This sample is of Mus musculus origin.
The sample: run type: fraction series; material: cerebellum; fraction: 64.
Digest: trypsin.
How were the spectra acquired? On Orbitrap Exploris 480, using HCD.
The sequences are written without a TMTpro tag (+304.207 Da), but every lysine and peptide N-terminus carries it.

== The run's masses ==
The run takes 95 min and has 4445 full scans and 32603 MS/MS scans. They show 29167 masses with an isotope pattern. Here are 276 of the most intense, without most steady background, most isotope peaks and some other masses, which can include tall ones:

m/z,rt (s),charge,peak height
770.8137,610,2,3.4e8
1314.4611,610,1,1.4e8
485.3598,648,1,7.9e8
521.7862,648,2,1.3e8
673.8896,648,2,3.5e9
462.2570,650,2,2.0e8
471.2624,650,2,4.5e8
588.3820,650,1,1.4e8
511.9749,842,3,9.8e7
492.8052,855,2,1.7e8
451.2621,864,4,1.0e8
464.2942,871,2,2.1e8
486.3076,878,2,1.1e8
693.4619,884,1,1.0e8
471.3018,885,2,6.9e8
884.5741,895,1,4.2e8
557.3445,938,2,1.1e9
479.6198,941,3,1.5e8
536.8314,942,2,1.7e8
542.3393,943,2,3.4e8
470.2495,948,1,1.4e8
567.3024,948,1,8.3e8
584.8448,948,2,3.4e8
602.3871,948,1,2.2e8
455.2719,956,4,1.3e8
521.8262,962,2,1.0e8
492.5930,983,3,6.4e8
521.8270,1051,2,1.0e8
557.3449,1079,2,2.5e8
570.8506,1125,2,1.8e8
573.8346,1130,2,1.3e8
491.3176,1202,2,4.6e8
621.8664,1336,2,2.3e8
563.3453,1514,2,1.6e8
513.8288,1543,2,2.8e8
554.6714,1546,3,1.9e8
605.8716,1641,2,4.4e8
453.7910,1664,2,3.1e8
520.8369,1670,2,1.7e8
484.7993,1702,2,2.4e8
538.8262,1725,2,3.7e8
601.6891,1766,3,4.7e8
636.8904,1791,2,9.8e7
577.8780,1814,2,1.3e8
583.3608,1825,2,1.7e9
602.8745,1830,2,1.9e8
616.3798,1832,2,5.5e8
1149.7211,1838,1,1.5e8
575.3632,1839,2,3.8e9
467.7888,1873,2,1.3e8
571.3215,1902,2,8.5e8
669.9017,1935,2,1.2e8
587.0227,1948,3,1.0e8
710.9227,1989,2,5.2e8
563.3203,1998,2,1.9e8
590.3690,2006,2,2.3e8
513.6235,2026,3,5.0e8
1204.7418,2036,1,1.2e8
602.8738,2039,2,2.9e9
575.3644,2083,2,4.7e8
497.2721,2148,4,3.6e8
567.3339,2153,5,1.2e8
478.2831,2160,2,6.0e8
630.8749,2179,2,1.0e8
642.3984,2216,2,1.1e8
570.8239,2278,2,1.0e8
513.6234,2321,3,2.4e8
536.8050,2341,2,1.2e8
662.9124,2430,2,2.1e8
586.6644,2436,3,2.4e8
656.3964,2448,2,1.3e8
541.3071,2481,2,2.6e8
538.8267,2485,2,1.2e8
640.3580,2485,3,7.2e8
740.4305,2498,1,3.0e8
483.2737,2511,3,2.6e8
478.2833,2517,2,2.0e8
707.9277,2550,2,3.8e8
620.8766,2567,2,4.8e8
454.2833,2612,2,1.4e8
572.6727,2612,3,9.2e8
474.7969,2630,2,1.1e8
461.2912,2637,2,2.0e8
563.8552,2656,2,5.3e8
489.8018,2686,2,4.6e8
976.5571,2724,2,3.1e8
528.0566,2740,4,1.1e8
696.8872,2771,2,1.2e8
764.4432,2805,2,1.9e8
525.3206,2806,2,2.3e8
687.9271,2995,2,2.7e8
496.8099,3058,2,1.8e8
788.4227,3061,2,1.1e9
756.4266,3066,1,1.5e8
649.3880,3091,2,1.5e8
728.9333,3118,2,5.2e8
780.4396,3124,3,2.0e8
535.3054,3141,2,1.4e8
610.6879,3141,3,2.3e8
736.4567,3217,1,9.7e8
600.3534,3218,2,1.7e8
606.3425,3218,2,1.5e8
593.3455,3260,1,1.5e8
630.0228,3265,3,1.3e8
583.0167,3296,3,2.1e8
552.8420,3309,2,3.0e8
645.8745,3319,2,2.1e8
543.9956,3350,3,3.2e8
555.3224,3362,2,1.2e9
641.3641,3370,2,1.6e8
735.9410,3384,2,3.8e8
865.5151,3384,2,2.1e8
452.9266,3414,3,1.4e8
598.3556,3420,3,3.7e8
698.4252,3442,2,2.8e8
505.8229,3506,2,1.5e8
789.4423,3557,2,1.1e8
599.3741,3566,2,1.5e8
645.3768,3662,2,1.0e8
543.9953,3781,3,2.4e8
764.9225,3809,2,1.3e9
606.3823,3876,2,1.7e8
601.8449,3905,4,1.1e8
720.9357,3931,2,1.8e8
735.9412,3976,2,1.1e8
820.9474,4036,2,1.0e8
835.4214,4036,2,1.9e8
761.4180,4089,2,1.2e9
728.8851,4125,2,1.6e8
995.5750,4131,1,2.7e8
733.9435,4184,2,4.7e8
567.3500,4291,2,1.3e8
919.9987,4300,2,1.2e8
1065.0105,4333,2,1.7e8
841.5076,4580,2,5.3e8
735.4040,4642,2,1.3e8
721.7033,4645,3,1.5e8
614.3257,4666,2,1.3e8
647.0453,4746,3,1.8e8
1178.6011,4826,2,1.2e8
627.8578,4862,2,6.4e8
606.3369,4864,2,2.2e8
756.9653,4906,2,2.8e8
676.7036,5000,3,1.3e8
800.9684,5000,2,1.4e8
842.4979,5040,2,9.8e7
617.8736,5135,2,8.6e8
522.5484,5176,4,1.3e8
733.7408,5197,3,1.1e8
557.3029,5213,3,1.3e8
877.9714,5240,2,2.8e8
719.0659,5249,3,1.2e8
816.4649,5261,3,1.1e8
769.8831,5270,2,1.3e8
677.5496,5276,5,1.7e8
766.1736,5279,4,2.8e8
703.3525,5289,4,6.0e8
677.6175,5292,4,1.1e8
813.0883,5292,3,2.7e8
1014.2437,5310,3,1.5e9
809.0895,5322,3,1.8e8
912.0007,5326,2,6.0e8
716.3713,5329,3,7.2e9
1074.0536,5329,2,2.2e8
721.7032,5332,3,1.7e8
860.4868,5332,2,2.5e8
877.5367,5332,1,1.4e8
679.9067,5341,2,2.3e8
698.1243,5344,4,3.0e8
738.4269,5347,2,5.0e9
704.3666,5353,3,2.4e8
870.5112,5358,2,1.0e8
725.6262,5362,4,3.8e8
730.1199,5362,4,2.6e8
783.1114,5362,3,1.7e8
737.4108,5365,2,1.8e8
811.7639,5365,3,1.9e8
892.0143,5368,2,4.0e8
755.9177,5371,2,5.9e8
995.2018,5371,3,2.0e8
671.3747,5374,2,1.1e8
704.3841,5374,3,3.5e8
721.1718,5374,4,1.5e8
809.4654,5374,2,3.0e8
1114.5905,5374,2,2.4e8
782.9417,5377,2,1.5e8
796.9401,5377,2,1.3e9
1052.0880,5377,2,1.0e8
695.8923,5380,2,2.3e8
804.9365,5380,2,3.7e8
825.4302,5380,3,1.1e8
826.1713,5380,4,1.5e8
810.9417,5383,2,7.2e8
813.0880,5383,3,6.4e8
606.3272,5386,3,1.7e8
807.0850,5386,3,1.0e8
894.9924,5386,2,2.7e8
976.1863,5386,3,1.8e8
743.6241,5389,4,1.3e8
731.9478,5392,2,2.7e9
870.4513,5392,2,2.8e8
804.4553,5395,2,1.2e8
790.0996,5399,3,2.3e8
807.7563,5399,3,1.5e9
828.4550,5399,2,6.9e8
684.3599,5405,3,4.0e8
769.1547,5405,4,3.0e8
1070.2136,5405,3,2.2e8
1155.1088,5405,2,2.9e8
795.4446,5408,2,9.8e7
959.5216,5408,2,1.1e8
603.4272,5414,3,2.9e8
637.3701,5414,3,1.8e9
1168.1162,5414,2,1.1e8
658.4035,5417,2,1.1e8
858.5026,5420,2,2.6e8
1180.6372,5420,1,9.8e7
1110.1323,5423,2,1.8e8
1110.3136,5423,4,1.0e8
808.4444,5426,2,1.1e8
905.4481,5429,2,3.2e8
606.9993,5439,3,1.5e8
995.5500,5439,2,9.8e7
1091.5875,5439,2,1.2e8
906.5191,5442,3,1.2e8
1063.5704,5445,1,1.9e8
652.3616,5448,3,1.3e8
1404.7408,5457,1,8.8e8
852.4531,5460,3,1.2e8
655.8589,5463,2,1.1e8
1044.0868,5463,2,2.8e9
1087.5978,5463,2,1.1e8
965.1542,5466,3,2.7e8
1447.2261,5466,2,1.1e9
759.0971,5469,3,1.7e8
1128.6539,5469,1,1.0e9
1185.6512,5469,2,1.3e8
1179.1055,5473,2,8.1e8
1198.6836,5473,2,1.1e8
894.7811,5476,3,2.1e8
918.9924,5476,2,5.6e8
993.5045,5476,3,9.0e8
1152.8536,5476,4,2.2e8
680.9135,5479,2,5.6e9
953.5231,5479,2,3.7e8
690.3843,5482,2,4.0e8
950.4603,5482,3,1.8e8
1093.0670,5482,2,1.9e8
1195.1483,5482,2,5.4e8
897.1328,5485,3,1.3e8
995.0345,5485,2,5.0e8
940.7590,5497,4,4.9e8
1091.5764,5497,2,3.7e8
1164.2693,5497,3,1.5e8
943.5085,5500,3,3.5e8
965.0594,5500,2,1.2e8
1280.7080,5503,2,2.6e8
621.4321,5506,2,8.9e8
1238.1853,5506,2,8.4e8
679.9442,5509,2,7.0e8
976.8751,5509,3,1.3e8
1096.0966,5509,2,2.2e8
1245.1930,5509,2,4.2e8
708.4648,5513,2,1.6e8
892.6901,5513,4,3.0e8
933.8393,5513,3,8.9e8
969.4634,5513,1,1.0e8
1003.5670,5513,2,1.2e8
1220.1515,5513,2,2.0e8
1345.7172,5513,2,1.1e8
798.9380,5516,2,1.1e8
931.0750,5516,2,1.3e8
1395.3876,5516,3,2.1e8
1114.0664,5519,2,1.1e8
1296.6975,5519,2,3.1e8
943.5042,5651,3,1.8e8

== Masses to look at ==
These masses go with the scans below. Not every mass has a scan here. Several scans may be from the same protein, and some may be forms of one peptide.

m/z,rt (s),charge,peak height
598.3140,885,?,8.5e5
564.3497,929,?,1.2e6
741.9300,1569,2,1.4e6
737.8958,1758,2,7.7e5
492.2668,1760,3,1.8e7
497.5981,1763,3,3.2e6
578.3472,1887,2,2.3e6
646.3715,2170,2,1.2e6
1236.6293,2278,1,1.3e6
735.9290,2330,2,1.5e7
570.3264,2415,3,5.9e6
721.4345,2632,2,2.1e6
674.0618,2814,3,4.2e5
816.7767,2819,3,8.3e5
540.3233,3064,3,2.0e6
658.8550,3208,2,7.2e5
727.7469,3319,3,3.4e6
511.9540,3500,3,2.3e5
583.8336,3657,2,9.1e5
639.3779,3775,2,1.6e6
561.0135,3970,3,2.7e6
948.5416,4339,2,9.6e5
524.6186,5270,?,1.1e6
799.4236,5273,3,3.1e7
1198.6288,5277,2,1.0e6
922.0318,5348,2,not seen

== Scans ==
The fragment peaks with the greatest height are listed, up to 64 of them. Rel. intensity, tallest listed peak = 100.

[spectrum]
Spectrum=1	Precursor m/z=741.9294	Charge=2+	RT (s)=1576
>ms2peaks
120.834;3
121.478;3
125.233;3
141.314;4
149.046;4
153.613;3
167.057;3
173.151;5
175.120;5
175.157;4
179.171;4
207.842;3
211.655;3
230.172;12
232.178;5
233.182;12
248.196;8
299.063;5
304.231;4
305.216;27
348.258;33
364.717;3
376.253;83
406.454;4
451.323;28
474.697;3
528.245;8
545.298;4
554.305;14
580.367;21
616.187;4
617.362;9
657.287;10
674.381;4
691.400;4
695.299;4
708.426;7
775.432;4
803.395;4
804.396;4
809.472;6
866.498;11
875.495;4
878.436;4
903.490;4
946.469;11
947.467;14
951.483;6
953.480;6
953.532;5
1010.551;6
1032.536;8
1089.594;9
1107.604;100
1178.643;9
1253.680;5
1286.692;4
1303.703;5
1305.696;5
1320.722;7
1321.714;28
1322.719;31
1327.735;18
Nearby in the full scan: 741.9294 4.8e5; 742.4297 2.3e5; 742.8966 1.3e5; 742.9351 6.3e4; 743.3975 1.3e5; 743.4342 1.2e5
Suggested sequence: APGSGTQEK, high
Source protein: RAF proto-oncogene serine/threonine-protein kinase (Raf1, Q99N57)
Fragment matches: [(305.216, "intact tag"), (348.258, "a1"), (376.253, "b1"), (451.323, "y1"), (528.245, "internal PGSGTQ"), (545.298, "y8-18^2"), (554.305, "y8^2"), (580.367, "y2"), (617.362, "b4"), (674.381, "b5"), (691.400, "y3-17"), (708.426, "y3"), (775.432, "b6"), (809.472, "y4"), (866.498, "y5"), (875.495, "a7"), (903.490, "b7"), (953.532, "y6"), (1010.551, "y7"), (1032.536, "b8"), (1089.594, "y8-18"), (1107.604, "y8")]

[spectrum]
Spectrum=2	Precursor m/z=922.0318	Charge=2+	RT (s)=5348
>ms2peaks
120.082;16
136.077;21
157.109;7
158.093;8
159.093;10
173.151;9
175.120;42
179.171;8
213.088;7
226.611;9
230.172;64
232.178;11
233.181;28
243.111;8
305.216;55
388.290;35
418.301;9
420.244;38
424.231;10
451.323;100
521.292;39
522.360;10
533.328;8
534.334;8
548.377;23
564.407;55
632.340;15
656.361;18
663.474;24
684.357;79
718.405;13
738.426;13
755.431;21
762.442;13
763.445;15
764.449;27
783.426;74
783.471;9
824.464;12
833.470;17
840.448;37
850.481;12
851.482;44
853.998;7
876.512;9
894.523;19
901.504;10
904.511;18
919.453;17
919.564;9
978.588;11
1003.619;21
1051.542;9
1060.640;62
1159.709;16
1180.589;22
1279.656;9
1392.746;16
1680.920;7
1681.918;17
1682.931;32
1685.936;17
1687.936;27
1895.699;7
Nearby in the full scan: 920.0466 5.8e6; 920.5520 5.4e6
Suggested sequence: DTYVGPNEVLK, high
Source protein: Protein TASOR (Tasor, Q69ZR9)
Fragment matches: [(136.077, "immonium Y"), (305.216, "intact tag"), (420.244, "b1"), (451.323, "y1"), (521.292, "b2"), (564.407, "y2"), (656.361, "a3"), (663.474, "y3"), (684.357, "b3"), (755.431, "a4"), (783.426, "b4"), (840.448, "b5"), (1003.619, "y6"), (1051.542, "b7"), (1060.640, "y7"), (1159.709, "y8"), (1180.589, "b8"), (1279.656, "b9"), (1392.746, "b10")]

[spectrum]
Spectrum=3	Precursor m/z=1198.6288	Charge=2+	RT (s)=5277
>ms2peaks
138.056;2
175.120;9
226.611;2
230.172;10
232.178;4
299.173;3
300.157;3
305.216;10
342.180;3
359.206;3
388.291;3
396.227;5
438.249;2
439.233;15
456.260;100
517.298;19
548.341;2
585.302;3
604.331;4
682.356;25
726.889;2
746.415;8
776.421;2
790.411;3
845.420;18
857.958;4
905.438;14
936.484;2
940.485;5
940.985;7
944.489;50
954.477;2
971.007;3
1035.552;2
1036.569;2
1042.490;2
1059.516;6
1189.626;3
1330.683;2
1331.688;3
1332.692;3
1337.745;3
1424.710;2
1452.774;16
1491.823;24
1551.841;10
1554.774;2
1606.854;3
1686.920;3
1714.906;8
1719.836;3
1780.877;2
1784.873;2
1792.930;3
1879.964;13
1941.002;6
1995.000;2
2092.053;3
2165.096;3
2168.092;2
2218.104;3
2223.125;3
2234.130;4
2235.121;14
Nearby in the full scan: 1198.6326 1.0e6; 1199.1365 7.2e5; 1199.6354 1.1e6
Suggested sequence: PDSWDKDVYPEPPSR, high
Source protein: NADH dehydrogenase [ubiquinone] 1 beta subcomplex subunit 10 (Ndufb10, Q9DCS9)
Fragment matches: [(175.120, "y1"), (305.216, "intact tag"), (342.180, "y3-17"), (359.206, "y3"), (438.249, "y4-18"), (439.233, "y4-17"), (456.260, "y4"), (517.298, "b2"), (548.341, "internal DK"), (585.302, "y5"), (604.331, "b3"), (682.356, "y6"), (726.889, "b7^2"), (746.415, "y10^2"), (776.421, "b8^2"), (790.411, "b4"), (845.420, "y7"), (857.958, "b9^2"), (905.438, "b5"), (940.485, "y13^2"), (940.985, "y13^2 iso1"), (944.489, "y8"), (971.007, "b11^2"), (1042.490, "y9-17"), (1059.516, "y9"), (1189.626, "prec-18^2"), (1337.745, "b6"), (1452.774, "b7"), (1491.823, "y10"), (1551.841, "b8"), (1606.854, "y11"), (1686.920, "a9"), (1714.906, "b9"), (1792.930, "y12"), (1879.964, "y13"), (1941.002, "b11"), (1995.000, "y14")]

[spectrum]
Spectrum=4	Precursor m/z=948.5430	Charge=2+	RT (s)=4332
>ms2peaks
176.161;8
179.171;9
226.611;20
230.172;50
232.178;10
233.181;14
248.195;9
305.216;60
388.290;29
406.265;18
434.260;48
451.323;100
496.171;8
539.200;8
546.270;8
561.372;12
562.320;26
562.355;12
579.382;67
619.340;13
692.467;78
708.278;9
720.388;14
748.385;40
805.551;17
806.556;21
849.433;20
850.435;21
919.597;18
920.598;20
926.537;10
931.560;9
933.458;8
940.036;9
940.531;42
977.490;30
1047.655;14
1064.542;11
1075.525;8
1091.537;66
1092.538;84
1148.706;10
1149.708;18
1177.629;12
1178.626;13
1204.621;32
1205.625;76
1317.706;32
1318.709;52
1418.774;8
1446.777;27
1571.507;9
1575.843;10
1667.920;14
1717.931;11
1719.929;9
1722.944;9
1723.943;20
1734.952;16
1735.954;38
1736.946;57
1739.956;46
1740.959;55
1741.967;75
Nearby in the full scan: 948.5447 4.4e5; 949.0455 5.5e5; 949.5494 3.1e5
Suggested sequence: EQGETQNILQK, high
Source protein: Plasma kallikrein (Klkb1, P26262)
Fragment matches: [(305.216, "intact tag"), (406.265, "a1"), (434.260, "b1"), (451.323, "y1"), (561.372, "y2-18"), (562.320, "b2"), (562.355, "y2-17"), (579.382, "y2"), (619.340, "b3"), (692.467, "y3"), (720.388, "a4"), (748.385, "b4"), (805.551, "y4"), (849.433, "b5"), (850.435, "b5 iso1"), (919.597, "y5"), (920.598, "y5 iso1"), (940.036, "prec-17^2"), (977.490, "b6"), (1047.655, "y6"), (1091.537, "b7"), (1092.538, "b7 iso1"), (1148.706, "y7"), (1204.621, "b8"), (1317.706, "b9")]

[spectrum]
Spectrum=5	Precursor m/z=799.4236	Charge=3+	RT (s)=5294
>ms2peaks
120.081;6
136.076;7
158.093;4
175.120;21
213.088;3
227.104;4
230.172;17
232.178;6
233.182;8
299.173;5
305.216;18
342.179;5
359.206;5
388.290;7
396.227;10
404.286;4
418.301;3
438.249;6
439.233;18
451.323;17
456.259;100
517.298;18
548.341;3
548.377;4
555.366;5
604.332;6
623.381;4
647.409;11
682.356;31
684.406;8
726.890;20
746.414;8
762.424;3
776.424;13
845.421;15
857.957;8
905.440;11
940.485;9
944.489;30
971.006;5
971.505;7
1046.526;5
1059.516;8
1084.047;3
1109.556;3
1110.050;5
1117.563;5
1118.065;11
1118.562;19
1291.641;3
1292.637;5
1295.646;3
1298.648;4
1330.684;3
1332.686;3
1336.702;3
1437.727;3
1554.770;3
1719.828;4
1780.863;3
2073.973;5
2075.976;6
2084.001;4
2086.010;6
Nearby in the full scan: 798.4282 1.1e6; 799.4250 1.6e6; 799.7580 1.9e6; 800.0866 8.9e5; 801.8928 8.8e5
The same neutral mass as scan 3, in a different charge state and at about the same time. The peaks in common include that scan's y3, y4, y6, y7, y8, y9, y10^2 and y13^2.
Suggested sequence: PDSWDKDVYPEPPSR, high
Source protein: NADH dehydrogenase [ubiquinone] 1 beta subcomplex subunit 10 (Ndufb10, Q9DCS9)
Fragment matches: [(136.076, "immonium Y"), (158.093, "y1-17"), (175.120, "y1"), (227.104, "internal PE"), (305.216, "intact tag"), (342.179, "y3-17"), (359.206, "y3"), (438.249, "y4-18"), (439.233, "y4-17"), (456.259, "y4"), (517.298, "b2"), (548.341, "internal DK"), (604.332, "b3"), (647.409, "internal KDV"), (682.356, "y6"), (726.890, "b7^2"), (746.414, "y10^2"), (776.424, "b8^2"), (845.421, "y7"), (857.957, "b9^2"), (905.440, "b5"), (940.485, "y13^2"), (944.489, "y8"), (971.006, "b11^2"), (971.505, "b11^2 iso1"), (1059.516, "y9")]

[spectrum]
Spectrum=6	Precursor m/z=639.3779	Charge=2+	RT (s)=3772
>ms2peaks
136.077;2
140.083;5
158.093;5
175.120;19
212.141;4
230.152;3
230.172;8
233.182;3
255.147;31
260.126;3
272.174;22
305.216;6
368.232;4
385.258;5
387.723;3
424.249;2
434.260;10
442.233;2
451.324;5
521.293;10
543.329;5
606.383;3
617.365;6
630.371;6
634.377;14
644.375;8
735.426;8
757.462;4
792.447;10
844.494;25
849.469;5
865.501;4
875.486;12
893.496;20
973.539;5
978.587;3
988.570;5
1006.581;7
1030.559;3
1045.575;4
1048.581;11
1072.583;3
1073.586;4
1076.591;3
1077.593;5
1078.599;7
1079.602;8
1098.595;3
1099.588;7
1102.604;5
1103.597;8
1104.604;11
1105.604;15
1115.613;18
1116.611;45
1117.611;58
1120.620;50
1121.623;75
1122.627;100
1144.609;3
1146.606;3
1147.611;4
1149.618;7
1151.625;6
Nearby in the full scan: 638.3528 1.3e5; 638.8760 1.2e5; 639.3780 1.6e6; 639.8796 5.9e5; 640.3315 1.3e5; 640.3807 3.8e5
Suggested sequence: ESITGTLPR, high
Source protein: Plasma kallikrein (Klkb1, P26262)
Fragment matches: [(158.093, "y1-17"), (175.120, "y1"), (255.147, "y2-17"), (260.126, "internal TGT"), (272.174, "y2"), (305.216, "intact tag"), (368.232, "y3-17"), (385.258, "y3"), (434.260, "b1"), (521.293, "b2"), (543.329, "y5"), (606.383, "a3"), (630.371, "prec-18^2"), (634.377, "b3"), (644.375, "y6"), (735.426, "b4"), (757.462, "y7"), (792.447, "b5"), (844.494, "y8"), (865.501, "a6"), (875.486, "b6-18"), (893.496, "b6"), (978.587, "a7"), (988.570, "b7-18"), (1006.581, "b7")]

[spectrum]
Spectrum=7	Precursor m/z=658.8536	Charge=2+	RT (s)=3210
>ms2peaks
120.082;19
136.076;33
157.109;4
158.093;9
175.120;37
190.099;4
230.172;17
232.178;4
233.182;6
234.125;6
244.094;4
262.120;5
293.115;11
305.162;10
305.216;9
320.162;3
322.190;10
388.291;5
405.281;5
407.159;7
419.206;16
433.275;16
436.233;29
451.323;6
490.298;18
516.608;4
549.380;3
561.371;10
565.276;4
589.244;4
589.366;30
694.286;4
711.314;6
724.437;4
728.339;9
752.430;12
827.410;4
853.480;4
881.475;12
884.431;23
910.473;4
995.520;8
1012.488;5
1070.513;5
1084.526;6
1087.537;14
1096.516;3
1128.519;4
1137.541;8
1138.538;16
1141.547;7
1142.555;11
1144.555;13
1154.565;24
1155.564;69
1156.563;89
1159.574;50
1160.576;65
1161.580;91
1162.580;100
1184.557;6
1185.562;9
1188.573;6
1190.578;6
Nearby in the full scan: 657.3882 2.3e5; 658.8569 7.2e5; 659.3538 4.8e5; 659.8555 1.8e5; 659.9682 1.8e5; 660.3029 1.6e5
Suggested sequence: QGVYENFR, high
Source protein: Rho guanine nucleotide exchange factor TIAM1 (Tiam1, Q60610)
Fragment matches: [(120.082, "immonium F"), (136.076, "immonium Y"), (157.109, "y1-18"), (158.093, "y1-17"), (175.120, "y1"), (305.162, "y2-17"), (305.216, "intact tag"), (320.162, "internal GVY"), (322.190, "y2"), (405.281, "a1"), (407.159, "internal YEN"), (419.206, "y3-17"), (433.275, "b1"), (436.233, "y3"), (490.298, "b2"), (561.371, "a3"), (565.276, "y4"), (589.366, "b3"), (711.314, "y5-17"), (724.437, "a4"), (728.339, "y5"), (752.430, "b4"), (827.410, "y6"), (853.480, "a5"), (881.475, "b5"), (884.431, "y7"), (995.520, "b6")]

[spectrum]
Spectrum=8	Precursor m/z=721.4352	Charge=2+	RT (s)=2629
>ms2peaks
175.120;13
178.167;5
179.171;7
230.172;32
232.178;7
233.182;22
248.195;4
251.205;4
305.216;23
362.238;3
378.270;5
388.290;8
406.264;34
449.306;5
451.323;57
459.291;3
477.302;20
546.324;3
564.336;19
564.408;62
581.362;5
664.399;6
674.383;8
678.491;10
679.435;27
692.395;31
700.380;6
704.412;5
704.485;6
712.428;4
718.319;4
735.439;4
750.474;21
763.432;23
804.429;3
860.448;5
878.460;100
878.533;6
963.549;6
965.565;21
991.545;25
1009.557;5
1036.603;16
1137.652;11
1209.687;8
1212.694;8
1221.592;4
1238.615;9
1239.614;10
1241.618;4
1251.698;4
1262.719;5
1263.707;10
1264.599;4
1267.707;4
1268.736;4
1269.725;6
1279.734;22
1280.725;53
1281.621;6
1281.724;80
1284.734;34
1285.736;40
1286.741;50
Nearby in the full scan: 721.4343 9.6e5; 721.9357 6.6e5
Suggested sequence: TASQADIK, high
Source protein: DnaJ homolog subfamily C member 16 (Dnajc16, Q80TN4)
Fragment matches: [(305.216, "intact tag"), (378.270, "a1"), (406.264, "b1"), (449.306, "a2"), (451.323, "y1"), (459.291, "b2-18"), (477.302, "b2"), (546.324, "b3-18"), (564.336, "b3"), (564.408, "y2"), (664.399, "a4"), (674.383, "b4-18"), (679.435, "y3"), (692.395, "b4"), (712.428, "prec-18^2"), (735.439, "a5"), (750.474, "y4"), (763.432, "b5"), (860.448, "b6-18"), (878.460, "b6"), (878.533, "y5"), (963.549, "a7"), (965.565, "y6"), (991.545, "b7"), (1036.603, "y7")]

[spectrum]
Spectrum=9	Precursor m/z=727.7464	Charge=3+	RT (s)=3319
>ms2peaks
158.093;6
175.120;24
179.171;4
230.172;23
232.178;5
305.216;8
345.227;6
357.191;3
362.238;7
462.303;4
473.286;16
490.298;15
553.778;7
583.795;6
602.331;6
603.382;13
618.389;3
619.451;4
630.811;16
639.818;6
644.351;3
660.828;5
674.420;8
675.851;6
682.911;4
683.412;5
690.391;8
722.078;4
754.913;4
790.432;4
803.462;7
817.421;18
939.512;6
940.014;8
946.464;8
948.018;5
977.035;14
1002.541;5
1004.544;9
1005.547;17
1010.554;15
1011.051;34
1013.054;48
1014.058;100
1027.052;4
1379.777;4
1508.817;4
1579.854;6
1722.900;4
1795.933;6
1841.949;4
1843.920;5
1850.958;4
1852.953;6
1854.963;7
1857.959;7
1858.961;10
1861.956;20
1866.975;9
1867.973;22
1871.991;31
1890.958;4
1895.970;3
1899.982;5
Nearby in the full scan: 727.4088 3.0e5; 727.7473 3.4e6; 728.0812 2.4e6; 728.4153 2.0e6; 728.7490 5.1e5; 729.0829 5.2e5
Suggested sequence: GQLAEKESQEQGLR, high
Source protein: Huntingtin-interacting protein 1-related protein (Hip1r, Q9JKY5)
Fragment matches: [(158.093, "y1-17"), (175.120, "y1"), (305.216, "intact tag"), (345.227, "y3"), (362.238, "b1"), (462.303, "a2"), (473.286, "y4"), (490.298, "b2"), (602.331, "y5"), (603.382, "b3"), (618.389, "b6^2"), (674.420, "b4"), (682.911, "b7^2"), (683.412, "b7^2 iso1"), (722.078, "prec-17^3"), (803.462, "b5"), (817.421, "y7"), (946.464, "y8")]

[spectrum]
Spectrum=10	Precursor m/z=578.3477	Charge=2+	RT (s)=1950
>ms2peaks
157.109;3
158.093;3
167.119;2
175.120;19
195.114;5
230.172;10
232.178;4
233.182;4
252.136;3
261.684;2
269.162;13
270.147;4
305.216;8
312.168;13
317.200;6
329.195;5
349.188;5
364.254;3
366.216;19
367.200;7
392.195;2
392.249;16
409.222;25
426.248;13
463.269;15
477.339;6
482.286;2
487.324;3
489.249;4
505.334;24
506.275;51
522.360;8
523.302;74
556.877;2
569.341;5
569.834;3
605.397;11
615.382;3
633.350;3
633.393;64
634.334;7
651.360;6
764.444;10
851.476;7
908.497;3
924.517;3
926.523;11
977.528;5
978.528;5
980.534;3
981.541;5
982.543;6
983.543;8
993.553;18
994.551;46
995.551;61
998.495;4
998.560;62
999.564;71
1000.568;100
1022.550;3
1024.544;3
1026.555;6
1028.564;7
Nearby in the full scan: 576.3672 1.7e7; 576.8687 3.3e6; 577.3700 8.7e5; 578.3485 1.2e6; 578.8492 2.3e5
Suggested sequence: SLQPPPGR, high
Source protein: Serine/threonine-protein kinase BRSK1 (Brsk1, Q5RJI5)
Fragment matches: [(157.109, "y1-18"), (158.093, "y1-17"), (175.120, "y1"), (252.136, "internal PPG"), (305.216, "intact tag"), (312.168, "y3-17"), (329.195, "y3"), (349.188, "internal PPPG"), (364.254, "a1"), (392.249, "b1"), (409.222, "y4-17"), (426.248, "y4"), (477.339, "a2"), (487.324, "b2-18"), (505.334, "b2"), (506.275, "y5-17"), (523.302, "y5"), (569.341, "prec-18^2"), (569.834, "prec-17^2"), (605.397, "a3"), (615.382, "b3-18"), (633.393, "b3"), (634.334, "y6-17"), (651.360, "y6"), (764.444, "y7")]

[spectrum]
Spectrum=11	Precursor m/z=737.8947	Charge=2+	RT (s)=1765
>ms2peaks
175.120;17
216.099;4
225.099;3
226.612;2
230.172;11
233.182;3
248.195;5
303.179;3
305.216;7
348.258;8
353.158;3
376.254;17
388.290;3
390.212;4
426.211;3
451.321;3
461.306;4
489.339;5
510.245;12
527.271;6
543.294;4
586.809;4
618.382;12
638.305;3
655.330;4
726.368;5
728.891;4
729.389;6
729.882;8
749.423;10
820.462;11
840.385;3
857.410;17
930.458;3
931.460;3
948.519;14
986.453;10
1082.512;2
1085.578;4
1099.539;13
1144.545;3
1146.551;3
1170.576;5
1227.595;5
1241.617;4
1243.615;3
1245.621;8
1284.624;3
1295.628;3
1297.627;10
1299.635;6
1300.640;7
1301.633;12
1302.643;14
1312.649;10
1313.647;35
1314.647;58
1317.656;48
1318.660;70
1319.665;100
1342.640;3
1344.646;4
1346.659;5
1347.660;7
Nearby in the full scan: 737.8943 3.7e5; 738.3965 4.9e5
Suggested sequence: ALEMAQHSQR, high
Source protein: Serine/threonine-protein kinase BRSK1 (Brsk1, Q5RJI5)
Fragment matches: [(175.120, "y1"), (303.179, "y2"), (305.216, "intact tag"), (348.258, "a1"), (353.158, "internal QHS"), (376.254, "b1"), (390.212, "y3"), (489.339, "b2"), (510.245, "y4-17"), (527.271, "y4"), (543.294, "b7^2"), (586.809, "b8^2"), (618.382, "b3"), (638.305, "y5-17"), (655.330, "y5"), (726.368, "y6"), (728.891, "prec-18^2"), (729.389, "prec-17^2"), (749.423, "b4"), (820.462, "b5"), (840.385, "y7-17"), (857.410, "y7"), (948.519, "b6"), (986.453, "y8"), (1082.512, "y9-17"), (1085.578, "b7"), (1099.539, "y9")]

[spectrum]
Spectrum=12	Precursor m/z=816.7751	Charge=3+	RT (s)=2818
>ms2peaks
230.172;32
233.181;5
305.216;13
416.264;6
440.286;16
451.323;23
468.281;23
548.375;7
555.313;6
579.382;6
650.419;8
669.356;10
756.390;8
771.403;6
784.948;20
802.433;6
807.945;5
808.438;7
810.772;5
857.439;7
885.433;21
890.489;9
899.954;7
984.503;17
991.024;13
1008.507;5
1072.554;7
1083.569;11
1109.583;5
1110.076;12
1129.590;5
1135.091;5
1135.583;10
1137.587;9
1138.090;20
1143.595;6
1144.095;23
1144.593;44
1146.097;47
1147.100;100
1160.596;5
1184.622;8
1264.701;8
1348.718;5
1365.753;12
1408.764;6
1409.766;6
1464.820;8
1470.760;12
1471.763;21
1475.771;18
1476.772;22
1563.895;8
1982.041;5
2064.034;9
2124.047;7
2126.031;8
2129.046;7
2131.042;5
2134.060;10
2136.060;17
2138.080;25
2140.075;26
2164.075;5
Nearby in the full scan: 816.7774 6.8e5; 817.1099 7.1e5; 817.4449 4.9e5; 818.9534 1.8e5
Suggested sequence: YSNSEVVTGSGRQEAQK, high
Source protein: Cytoplasmic FMR1-interacting protein 1 (Cyfip1, Q7TMB8)
Fragment matches: [(305.216, "intact tag"), (440.286, "a1"), (451.323, "y1"), (468.281, "b1"), (555.313, "b2"), (579.382, "y2"), (650.419, "y3"), (669.356, "b3"), (756.390, "b4"), (771.403, "b12^2"), (810.772, "prec-18^3"), (857.439, "a5"), (885.433, "b5"), (890.489, "y14^2"), (899.954, "b14^2"), (984.503, "b6"), (991.024, "y16^2"), (1083.569, "b7"), (1184.622, "b8"), (1264.701, "y9"), (1348.718, "y10-17"), (1365.753, "y10"), (1464.820, "y11"), (1563.895, "y12")]

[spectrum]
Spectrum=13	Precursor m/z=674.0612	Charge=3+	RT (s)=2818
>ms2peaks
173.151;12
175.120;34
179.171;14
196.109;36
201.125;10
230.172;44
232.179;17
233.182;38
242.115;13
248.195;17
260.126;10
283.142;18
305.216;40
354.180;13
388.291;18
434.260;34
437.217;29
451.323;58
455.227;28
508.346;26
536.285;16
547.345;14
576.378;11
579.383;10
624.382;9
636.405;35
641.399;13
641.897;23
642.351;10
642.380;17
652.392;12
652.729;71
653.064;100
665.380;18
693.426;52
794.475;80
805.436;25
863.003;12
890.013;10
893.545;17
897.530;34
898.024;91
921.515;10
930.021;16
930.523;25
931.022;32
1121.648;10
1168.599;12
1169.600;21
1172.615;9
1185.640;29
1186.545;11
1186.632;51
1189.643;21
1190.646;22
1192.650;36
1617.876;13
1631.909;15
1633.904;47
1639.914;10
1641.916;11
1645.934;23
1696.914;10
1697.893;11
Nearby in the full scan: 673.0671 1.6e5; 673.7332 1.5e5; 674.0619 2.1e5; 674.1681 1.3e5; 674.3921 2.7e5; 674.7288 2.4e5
Suggested sequence: EIEEM[+15.9949]KQGK, fairly high
Source protein: Probable ATP-dependent RNA helicase DDX46 (Ddx46, Q569Z5)
Fragment matches: [(305.216, "intact tag"), (434.260, "b1"), (451.323, "y1"), (508.346, "y2"), (547.345, "b2"), (636.405, "y3"), (652.729, "prec-64^3"), (653.064, "prec-64^3 iso1"), (805.436, "b4")]

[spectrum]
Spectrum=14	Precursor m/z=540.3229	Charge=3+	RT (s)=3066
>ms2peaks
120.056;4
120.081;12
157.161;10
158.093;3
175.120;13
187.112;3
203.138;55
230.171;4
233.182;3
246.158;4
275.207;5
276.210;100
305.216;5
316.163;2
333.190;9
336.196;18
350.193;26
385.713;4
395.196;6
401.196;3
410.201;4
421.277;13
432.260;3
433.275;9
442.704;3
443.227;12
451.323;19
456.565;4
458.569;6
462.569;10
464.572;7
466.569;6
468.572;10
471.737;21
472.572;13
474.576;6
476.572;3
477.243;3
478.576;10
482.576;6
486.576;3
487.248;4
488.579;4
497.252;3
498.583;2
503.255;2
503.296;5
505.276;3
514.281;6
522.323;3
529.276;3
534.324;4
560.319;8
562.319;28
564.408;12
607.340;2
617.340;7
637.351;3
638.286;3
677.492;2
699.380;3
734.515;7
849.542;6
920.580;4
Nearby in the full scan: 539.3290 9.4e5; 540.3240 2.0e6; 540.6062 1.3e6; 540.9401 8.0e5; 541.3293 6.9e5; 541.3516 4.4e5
Suggested sequence: QEHADGLLK, high
Source protein: Probable ATP-dependent RNA helicase DDX46 (Ddx46, Q569Z5)
Fragment matches: [(305.216, "intact tag"), (350.193, "b3^2"), (385.713, "b4^2"), (433.275, "b1"), (443.227, "b5^2"), (451.323, "y1"), (471.737, "b6^2"), (534.324, "prec-18^3"), (562.319, "b2"), (564.408, "y2"), (677.492, "y3"), (699.380, "b3"), (734.515, "y4"), (849.542, "y5"), (920.580, "y6")]

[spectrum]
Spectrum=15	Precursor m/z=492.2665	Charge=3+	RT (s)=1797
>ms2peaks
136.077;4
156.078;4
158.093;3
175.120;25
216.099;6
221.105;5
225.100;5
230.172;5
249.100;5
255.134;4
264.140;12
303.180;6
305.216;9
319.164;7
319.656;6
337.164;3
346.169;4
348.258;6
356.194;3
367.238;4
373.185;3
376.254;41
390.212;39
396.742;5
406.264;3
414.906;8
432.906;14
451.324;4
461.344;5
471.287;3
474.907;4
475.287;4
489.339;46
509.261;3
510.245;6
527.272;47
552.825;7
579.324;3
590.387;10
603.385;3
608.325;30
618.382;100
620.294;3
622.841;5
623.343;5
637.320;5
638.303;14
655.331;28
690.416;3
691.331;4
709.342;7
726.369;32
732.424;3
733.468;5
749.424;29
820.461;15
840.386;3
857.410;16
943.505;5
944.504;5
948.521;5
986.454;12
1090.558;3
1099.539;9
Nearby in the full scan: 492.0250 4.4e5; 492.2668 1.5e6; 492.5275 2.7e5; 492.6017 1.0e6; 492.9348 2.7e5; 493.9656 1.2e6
Same neutral mass as scan 11, at another charge. The peaks in common include that scan's y2, y3, y4, y5, y6, y7, y8 and y9.
Suggested sequence: ALEMAQHSQR, high
Source protein: Serine/threonine-protein kinase BRSK1 (Brsk1, Q5RJI5)
Fragment matches: [(158.093, "y1-17"), (175.120, "y1"), (216.099, "internal SQ"), (225.100, "internal HS"), (255.134, "y4-18^2"), (264.140, "y4^2"), (303.180, "y2"), (305.216, "intact tag"), (319.164, "y5-18^2"), (319.656, "y5-17^2"), (337.164, "internal AQH"), (348.258, "a1"), (373.185, "y3-17"), (376.254, "b1"), (390.212, "y3"), (461.344, "a2"), (489.339, "b2"), (509.261, "y4-18"), (510.245, "y4-17"), (527.272, "y4"), (590.387, "a3"), (618.382, "b3"), (637.320, "y5-18"), (638.303, "y5-17"), (655.331, "y5"), (709.342, "y6-17"), (726.369, "y6"), (749.424, "b4"), (820.461, "b5"), (840.386, "y7-17"), (857.410, "y7"), (948.521, "b6"), (986.454, "y8"), (1099.539, "y9")]

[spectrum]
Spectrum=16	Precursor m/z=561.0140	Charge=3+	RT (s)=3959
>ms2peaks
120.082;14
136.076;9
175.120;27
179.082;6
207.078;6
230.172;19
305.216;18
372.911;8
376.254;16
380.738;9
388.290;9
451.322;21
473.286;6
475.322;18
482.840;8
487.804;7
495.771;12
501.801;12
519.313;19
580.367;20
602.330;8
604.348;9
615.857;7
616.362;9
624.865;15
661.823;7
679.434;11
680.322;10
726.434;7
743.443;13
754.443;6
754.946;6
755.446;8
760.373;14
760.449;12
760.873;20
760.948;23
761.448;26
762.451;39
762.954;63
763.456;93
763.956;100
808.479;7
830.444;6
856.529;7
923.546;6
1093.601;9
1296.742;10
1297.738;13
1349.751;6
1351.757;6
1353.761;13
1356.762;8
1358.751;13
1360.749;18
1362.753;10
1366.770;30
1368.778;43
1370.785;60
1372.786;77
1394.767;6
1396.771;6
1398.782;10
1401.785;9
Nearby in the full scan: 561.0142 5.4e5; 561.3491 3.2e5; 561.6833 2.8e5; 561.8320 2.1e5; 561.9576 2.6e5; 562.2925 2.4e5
Suggested sequence: AVERLEVEK, fairly high
Source protein: Vigilin (Hdlbp, Q8VDJ3)
Fragment matches: [(305.216, "intact tag"), (376.254, "b1"), (380.738, "b4^2"), (451.322, "y1"), (475.322, "b2"), (501.801, "b6^2"), (580.367, "y2"), (615.857, "b8^2"), (616.362, "b8^2 iso1"), (679.434, "y3"), (743.443, "b4-17"), (808.479, "y4"), (856.529, "b5-17")]

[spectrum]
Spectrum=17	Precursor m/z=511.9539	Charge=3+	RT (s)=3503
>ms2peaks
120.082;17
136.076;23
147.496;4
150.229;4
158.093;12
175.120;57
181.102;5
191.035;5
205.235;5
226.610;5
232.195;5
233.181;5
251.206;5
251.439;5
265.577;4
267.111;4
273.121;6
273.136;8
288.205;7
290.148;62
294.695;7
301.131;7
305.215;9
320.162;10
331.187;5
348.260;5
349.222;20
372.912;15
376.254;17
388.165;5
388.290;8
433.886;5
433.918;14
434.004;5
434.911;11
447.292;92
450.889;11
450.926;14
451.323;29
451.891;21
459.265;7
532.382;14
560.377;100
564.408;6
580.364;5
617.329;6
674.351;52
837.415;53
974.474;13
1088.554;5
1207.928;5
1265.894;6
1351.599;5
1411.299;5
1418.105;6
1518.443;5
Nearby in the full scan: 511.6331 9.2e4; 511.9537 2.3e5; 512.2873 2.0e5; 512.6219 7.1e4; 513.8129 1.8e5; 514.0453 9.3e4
Suggested sequence: AAIHYGVIDDR, high
Source protein: Cysteine-rich secretory protein LCCL domain-containing 2 (Crispld2, Q8BZQ2)
Fragment matches: [(136.076, "immonium Y"), (158.093, "y1-17"), (175.120, "y1"), (273.121, "y2-17"), (273.136, "internal HY-28"), (290.148, "y2"), (301.131, "internal HY"), (305.215, "intact tag"), (320.162, "internal YGV"), (348.260, "a1"), (349.222, "b4^2"), (376.254, "b1"), (447.292, "b2"), (459.265, "b6^2"), (532.382, "a3"), (560.377, "b3"), (617.329, "y5"), (674.351, "y6"), (837.415, "y7"), (974.474, "y8")]

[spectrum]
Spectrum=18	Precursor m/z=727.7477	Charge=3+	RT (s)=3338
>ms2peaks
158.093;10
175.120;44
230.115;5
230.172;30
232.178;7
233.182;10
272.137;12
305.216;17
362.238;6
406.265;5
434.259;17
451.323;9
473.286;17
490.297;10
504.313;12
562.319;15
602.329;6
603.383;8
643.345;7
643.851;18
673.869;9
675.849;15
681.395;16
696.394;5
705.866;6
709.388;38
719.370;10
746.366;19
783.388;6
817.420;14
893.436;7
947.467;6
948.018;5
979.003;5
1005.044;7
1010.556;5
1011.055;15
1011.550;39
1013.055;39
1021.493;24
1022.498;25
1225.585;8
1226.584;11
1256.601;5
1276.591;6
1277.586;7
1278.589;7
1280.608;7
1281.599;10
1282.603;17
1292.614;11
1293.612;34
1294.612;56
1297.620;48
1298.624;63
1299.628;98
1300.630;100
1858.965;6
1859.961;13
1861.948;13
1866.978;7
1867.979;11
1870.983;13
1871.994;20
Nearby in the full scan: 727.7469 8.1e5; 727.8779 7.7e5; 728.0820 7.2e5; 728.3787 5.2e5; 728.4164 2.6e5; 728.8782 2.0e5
The same precursor as scan 9 and at about the same time. The peaks in common include scan 9's b1, b2, b3, y1, y4, y5 and y7.
Suggested sequence: GQLAEKESQEQGLR, fairly high
Source protein: Huntingtin-interacting protein 1-related protein (Hip1r, Q9JKY5)
Fragment matches: [(158.093, "y1-17"), (175.120, "y1"), (305.216, "intact tag"), (362.238, "b1"), (473.286, "y4"), (490.297, "b2"), (602.329, "y5"), (603.383, "b3"), (817.420, "y7")]

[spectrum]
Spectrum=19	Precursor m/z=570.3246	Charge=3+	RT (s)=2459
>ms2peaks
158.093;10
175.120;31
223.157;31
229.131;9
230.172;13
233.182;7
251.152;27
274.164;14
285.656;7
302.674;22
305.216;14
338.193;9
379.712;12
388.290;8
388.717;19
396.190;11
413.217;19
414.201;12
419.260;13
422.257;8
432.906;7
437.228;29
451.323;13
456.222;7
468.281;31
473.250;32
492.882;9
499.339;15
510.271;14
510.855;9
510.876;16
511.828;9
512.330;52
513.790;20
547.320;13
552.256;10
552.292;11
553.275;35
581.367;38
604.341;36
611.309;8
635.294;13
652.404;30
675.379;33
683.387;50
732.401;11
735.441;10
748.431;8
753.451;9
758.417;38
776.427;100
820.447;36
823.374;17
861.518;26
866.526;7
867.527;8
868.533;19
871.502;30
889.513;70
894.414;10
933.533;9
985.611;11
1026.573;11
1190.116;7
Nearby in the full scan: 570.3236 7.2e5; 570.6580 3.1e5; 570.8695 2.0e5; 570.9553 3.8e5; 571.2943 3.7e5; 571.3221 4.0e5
Suggested sequence: NQGATIHLPPSNR, high
Source protein: Cytoplasmic FMR1-interacting protein 1 (Cyfip1, Q7TMB8)
Fragment matches: [(158.093, "y1-17"), (175.120, "y1"), (223.157, "internal IH-28"), (251.152, "internal IH"), (285.656, "y5^2"), (305.216, "intact tag"), (396.190, "internal PPSN"), (419.260, "b1"), (456.222, "y4-17"), (473.250, "y4"), (513.790, "b7^2"), (547.320, "b2"), (552.292, "y5-18"), (553.275, "y5-17"), (604.341, "b3"), (675.379, "b4"), (683.387, "y6"), (748.431, "a5"), (758.417, "b5-18"), (776.427, "b5"), (820.447, "y7"), (861.518, "a6"), (871.502, "b6-18"), (889.513, "b6"), (933.533, "y8"), (1026.573, "b7")]

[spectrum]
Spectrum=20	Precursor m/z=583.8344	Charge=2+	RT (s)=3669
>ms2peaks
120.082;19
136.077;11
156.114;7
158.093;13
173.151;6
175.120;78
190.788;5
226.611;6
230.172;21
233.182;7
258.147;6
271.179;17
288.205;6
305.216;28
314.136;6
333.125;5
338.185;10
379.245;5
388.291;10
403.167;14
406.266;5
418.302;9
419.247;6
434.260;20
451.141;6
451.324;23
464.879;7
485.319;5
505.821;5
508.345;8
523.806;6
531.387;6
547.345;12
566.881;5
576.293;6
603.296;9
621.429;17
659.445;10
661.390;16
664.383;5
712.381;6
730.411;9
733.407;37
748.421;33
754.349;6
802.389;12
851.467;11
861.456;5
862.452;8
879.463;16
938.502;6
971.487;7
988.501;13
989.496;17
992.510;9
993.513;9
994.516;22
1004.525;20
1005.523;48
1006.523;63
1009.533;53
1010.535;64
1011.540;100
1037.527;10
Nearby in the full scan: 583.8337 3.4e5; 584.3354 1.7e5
Suggested sequence: EINSMIR, high
Source protein: Retinoblastoma-like protein 2 (Rbl2, Q64700)
Fragment matches: [(158.093, "y1-17"), (175.120, "y1"), (271.179, "y2-17"), (288.205, "y2"), (305.216, "intact tag"), (333.125, "internal NSM"), (406.266, "a1"), (419.247, "y3"), (434.260, "b1"), (547.345, "b2"), (603.296, "y5-17"), (661.390, "b3"), (730.411, "b4-18"), (733.407, "y6"), (748.421, "b4"), (851.467, "a5"), (861.456, "b5-18"), (879.463, "b5")]

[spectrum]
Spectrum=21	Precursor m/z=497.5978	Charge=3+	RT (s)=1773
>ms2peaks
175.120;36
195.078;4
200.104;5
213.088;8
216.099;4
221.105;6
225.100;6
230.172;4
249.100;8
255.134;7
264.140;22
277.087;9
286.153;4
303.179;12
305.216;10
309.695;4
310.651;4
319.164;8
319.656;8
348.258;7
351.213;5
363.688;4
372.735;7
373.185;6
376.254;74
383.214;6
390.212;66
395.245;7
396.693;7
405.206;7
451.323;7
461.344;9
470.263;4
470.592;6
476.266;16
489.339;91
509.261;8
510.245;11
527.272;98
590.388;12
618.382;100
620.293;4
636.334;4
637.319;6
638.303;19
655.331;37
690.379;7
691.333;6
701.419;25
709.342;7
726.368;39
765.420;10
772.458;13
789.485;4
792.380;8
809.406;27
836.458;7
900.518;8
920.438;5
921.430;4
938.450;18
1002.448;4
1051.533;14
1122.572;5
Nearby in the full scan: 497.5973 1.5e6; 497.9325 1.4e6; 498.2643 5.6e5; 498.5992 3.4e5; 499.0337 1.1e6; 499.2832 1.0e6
Compared with scan 15, this peptide measures about 15.99 Da heavier. Recurring here: scan 15's b3, y1, y2, y3, y4, y4^2, y5 and y6. Shifted by that mass: scan 15's b4 to 765.420, b5 to 836.458, y8 to 1002.448.
Suggested sequence: ALEM[+15.9949]AQHSQR, high
Source protein: Serine/threonine-protein kinase BRSK1 (Brsk1, Q5RJI5)
Fragment matches: [(175.120, "y1"), (200.104, "internal AQ"), (216.099, "internal SQ"), (225.100, "internal HS"), (255.134, "y4-18^2"), (264.140, "y4^2"), (277.087, "internal EM[+15.9949]"), (286.153, "y2-17"), (303.179, "y2"), (305.216, "intact tag"), (319.164, "y5-18^2"), (319.656, "y5-17^2"), (348.258, "a1"), (363.688, "y6^2"), (373.185, "y3-17"), (376.254, "b1"), (390.212, "y3"), (461.344, "a2"), (476.266, "prec-64^3"), (489.339, "b2"), (509.261, "y4-18"), (510.245, "y4-17"), (527.272, "y4"), (590.388, "a3"), (618.382, "b3"), (637.319, "y5-18"), (638.303, "y5-17"), (655.331, "y5"), (701.419, "b4-64"), (709.342, "y6-17"), (726.368, "y6"), (765.420, "b4"), (772.458, "b5-64"), (809.406, "y7-64"), (836.458, "b5"), (900.518, "b6-64"), (938.450, "y8-64"), (1002.448, "y8"), (1051.533, "y9-64")]

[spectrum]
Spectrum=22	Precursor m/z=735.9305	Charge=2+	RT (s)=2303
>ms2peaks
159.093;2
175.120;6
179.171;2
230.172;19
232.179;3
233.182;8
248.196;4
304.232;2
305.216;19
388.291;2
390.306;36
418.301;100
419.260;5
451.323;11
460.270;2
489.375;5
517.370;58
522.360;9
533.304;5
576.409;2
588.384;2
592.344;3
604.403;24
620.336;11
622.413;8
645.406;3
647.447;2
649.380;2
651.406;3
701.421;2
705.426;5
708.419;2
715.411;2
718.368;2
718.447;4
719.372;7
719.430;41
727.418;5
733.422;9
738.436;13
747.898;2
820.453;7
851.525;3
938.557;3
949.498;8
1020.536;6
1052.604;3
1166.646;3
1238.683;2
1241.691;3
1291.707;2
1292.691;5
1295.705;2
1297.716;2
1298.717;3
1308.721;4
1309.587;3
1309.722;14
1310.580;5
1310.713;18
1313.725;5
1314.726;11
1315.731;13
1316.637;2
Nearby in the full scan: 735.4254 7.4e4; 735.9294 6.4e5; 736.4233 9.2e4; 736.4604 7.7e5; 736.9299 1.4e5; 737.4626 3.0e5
Suggested sequence: NNSISEAK, high
Source protein: 1-phosphatidylinositol 4,5-bisphosphate phosphodiesterase beta-3 (Plcb3, P51432)
Fragment matches: [(305.216, "intact tag"), (419.260, "b1"), (451.323, "y1"), (522.360, "y2"), (533.304, "b2"), (592.344, "a3"), (620.336, "b3"), (651.406, "y3"), (705.426, "a4"), (715.411, "b4-18"), (727.418, "prec-17^2"), (733.422, "b4"), (738.436, "y4"), (820.453, "b5"), (851.525, "y5"), (938.557, "y6"), (949.498, "b6"), (1020.536, "b7"), (1052.604, "y7")]

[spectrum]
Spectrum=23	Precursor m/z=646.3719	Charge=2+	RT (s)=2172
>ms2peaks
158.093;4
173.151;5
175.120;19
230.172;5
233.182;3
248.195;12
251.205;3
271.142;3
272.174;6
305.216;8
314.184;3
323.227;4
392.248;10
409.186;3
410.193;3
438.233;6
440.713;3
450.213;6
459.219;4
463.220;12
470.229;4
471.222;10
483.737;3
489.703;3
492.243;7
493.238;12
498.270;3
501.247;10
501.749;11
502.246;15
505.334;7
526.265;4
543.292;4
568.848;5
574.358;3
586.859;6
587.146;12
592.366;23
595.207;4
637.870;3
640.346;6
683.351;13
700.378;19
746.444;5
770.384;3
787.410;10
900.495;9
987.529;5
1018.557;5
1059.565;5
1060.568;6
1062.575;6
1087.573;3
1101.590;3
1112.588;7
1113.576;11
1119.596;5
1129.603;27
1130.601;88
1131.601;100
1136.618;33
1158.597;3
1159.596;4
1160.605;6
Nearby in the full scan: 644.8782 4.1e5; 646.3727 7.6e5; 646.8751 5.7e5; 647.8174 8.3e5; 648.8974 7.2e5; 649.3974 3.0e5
Suggested sequence: SLSPGTGGGVR, high
Source protein: PHD finger protein 1 (Phf1, Q9Z1B8)
Fragment matches: [(158.093, "y1-17"), (175.120, "y1"), (271.142, "internal GGGV"), (305.216, "intact tag"), (314.184, "y3-17"), (392.248, "b1"), (505.334, "b2"), (574.358, "b3-18"), (592.366, "b3"), (683.351, "y8-17"), (700.378, "y8"), (746.444, "b5"), (770.384, "y9-17"), (787.410, "y9"), (900.495, "y10"), (1018.557, "b9")]

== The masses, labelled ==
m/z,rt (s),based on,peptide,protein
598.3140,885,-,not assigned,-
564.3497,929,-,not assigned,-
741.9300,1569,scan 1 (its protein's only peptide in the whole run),APGSGTQEK,Raf1 (rests on one peptide)
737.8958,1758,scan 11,ALEMAQHSQR,Brsk1
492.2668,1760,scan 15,ALEMAQHSQR,Brsk1
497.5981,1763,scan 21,ALEM[+15.9949]AQHSQR,Brsk1
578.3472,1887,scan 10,SLQPPPGR,Brsk1
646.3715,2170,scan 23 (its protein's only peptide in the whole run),SLSPGTGGGVR,Phf1 (rests on one peptide)
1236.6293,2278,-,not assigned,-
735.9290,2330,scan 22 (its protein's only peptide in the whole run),NNSISEAK,Plcb3 (rests on one peptide)
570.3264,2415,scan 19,NQGATIHLPPSNR,Cyfip1
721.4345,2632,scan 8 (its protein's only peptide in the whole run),TASQADIK,Dnajc16 (rests on one peptide)
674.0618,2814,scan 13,EIEEM[+15.9949]KQGK,Ddx46
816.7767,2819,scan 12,YSNSEVVTGSGRQEAQK,Cyfip1
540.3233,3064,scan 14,QEHADGLLK,Ddx46
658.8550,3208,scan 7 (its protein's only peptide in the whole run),QGVYENFR,Tiam1 (rests on one peptide)
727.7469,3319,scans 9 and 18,GQLAEKESQEQGLR,Hip1r
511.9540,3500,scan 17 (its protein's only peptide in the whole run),AAIHYGVIDDR,Crispld2 (rests on one peptide)
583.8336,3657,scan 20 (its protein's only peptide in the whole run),EINSMIR,Rbl2 (rests on one peptide)
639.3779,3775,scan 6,ESITGTLPR,Klkb1
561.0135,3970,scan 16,AVERLEVEK,Hdlbp
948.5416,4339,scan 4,EQGETQNILQK,Klkb1
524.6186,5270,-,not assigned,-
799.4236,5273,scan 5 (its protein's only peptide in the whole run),PDSWDKDVYPEPPSR,Ndufb10 (rests on one peptide)
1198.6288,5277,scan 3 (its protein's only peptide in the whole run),PDSWDKDVYPEPPSR,Ndufb10 (rests on one peptide)
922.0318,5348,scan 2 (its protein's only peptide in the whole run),DTYVGPNEVLK,Tasor (rests on one peptide)

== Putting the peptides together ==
- Scans 4 and 6: 2 peptides of Plasma kallikrein (Klkb1, P26262). These scans cover residues 81-89 and 527-537 of its 638 residues.
- Scans 10, 11, 15 and 21: 2 peptides of Serine/threonine-protein kinase BRSK1 (Brsk1, Q5RJI5). These scans cover residues 420-429 and 743-750 of its 778 residues.
- Scans 12 and 19: 2 peptides of Cytoplasmic FMR1-interacting protein 1 (Cyfip1, Q7TMB8). These scans cover residues 366-382 and 733-745 of its 1253 residues.
- Scans 13 and 14: 2 peptides of Probable ATP-dependent RNA helicase DDX46 (Ddx46, Q569Z5). These scans cover residues 188-196 and 629-637 of its 1032 residues.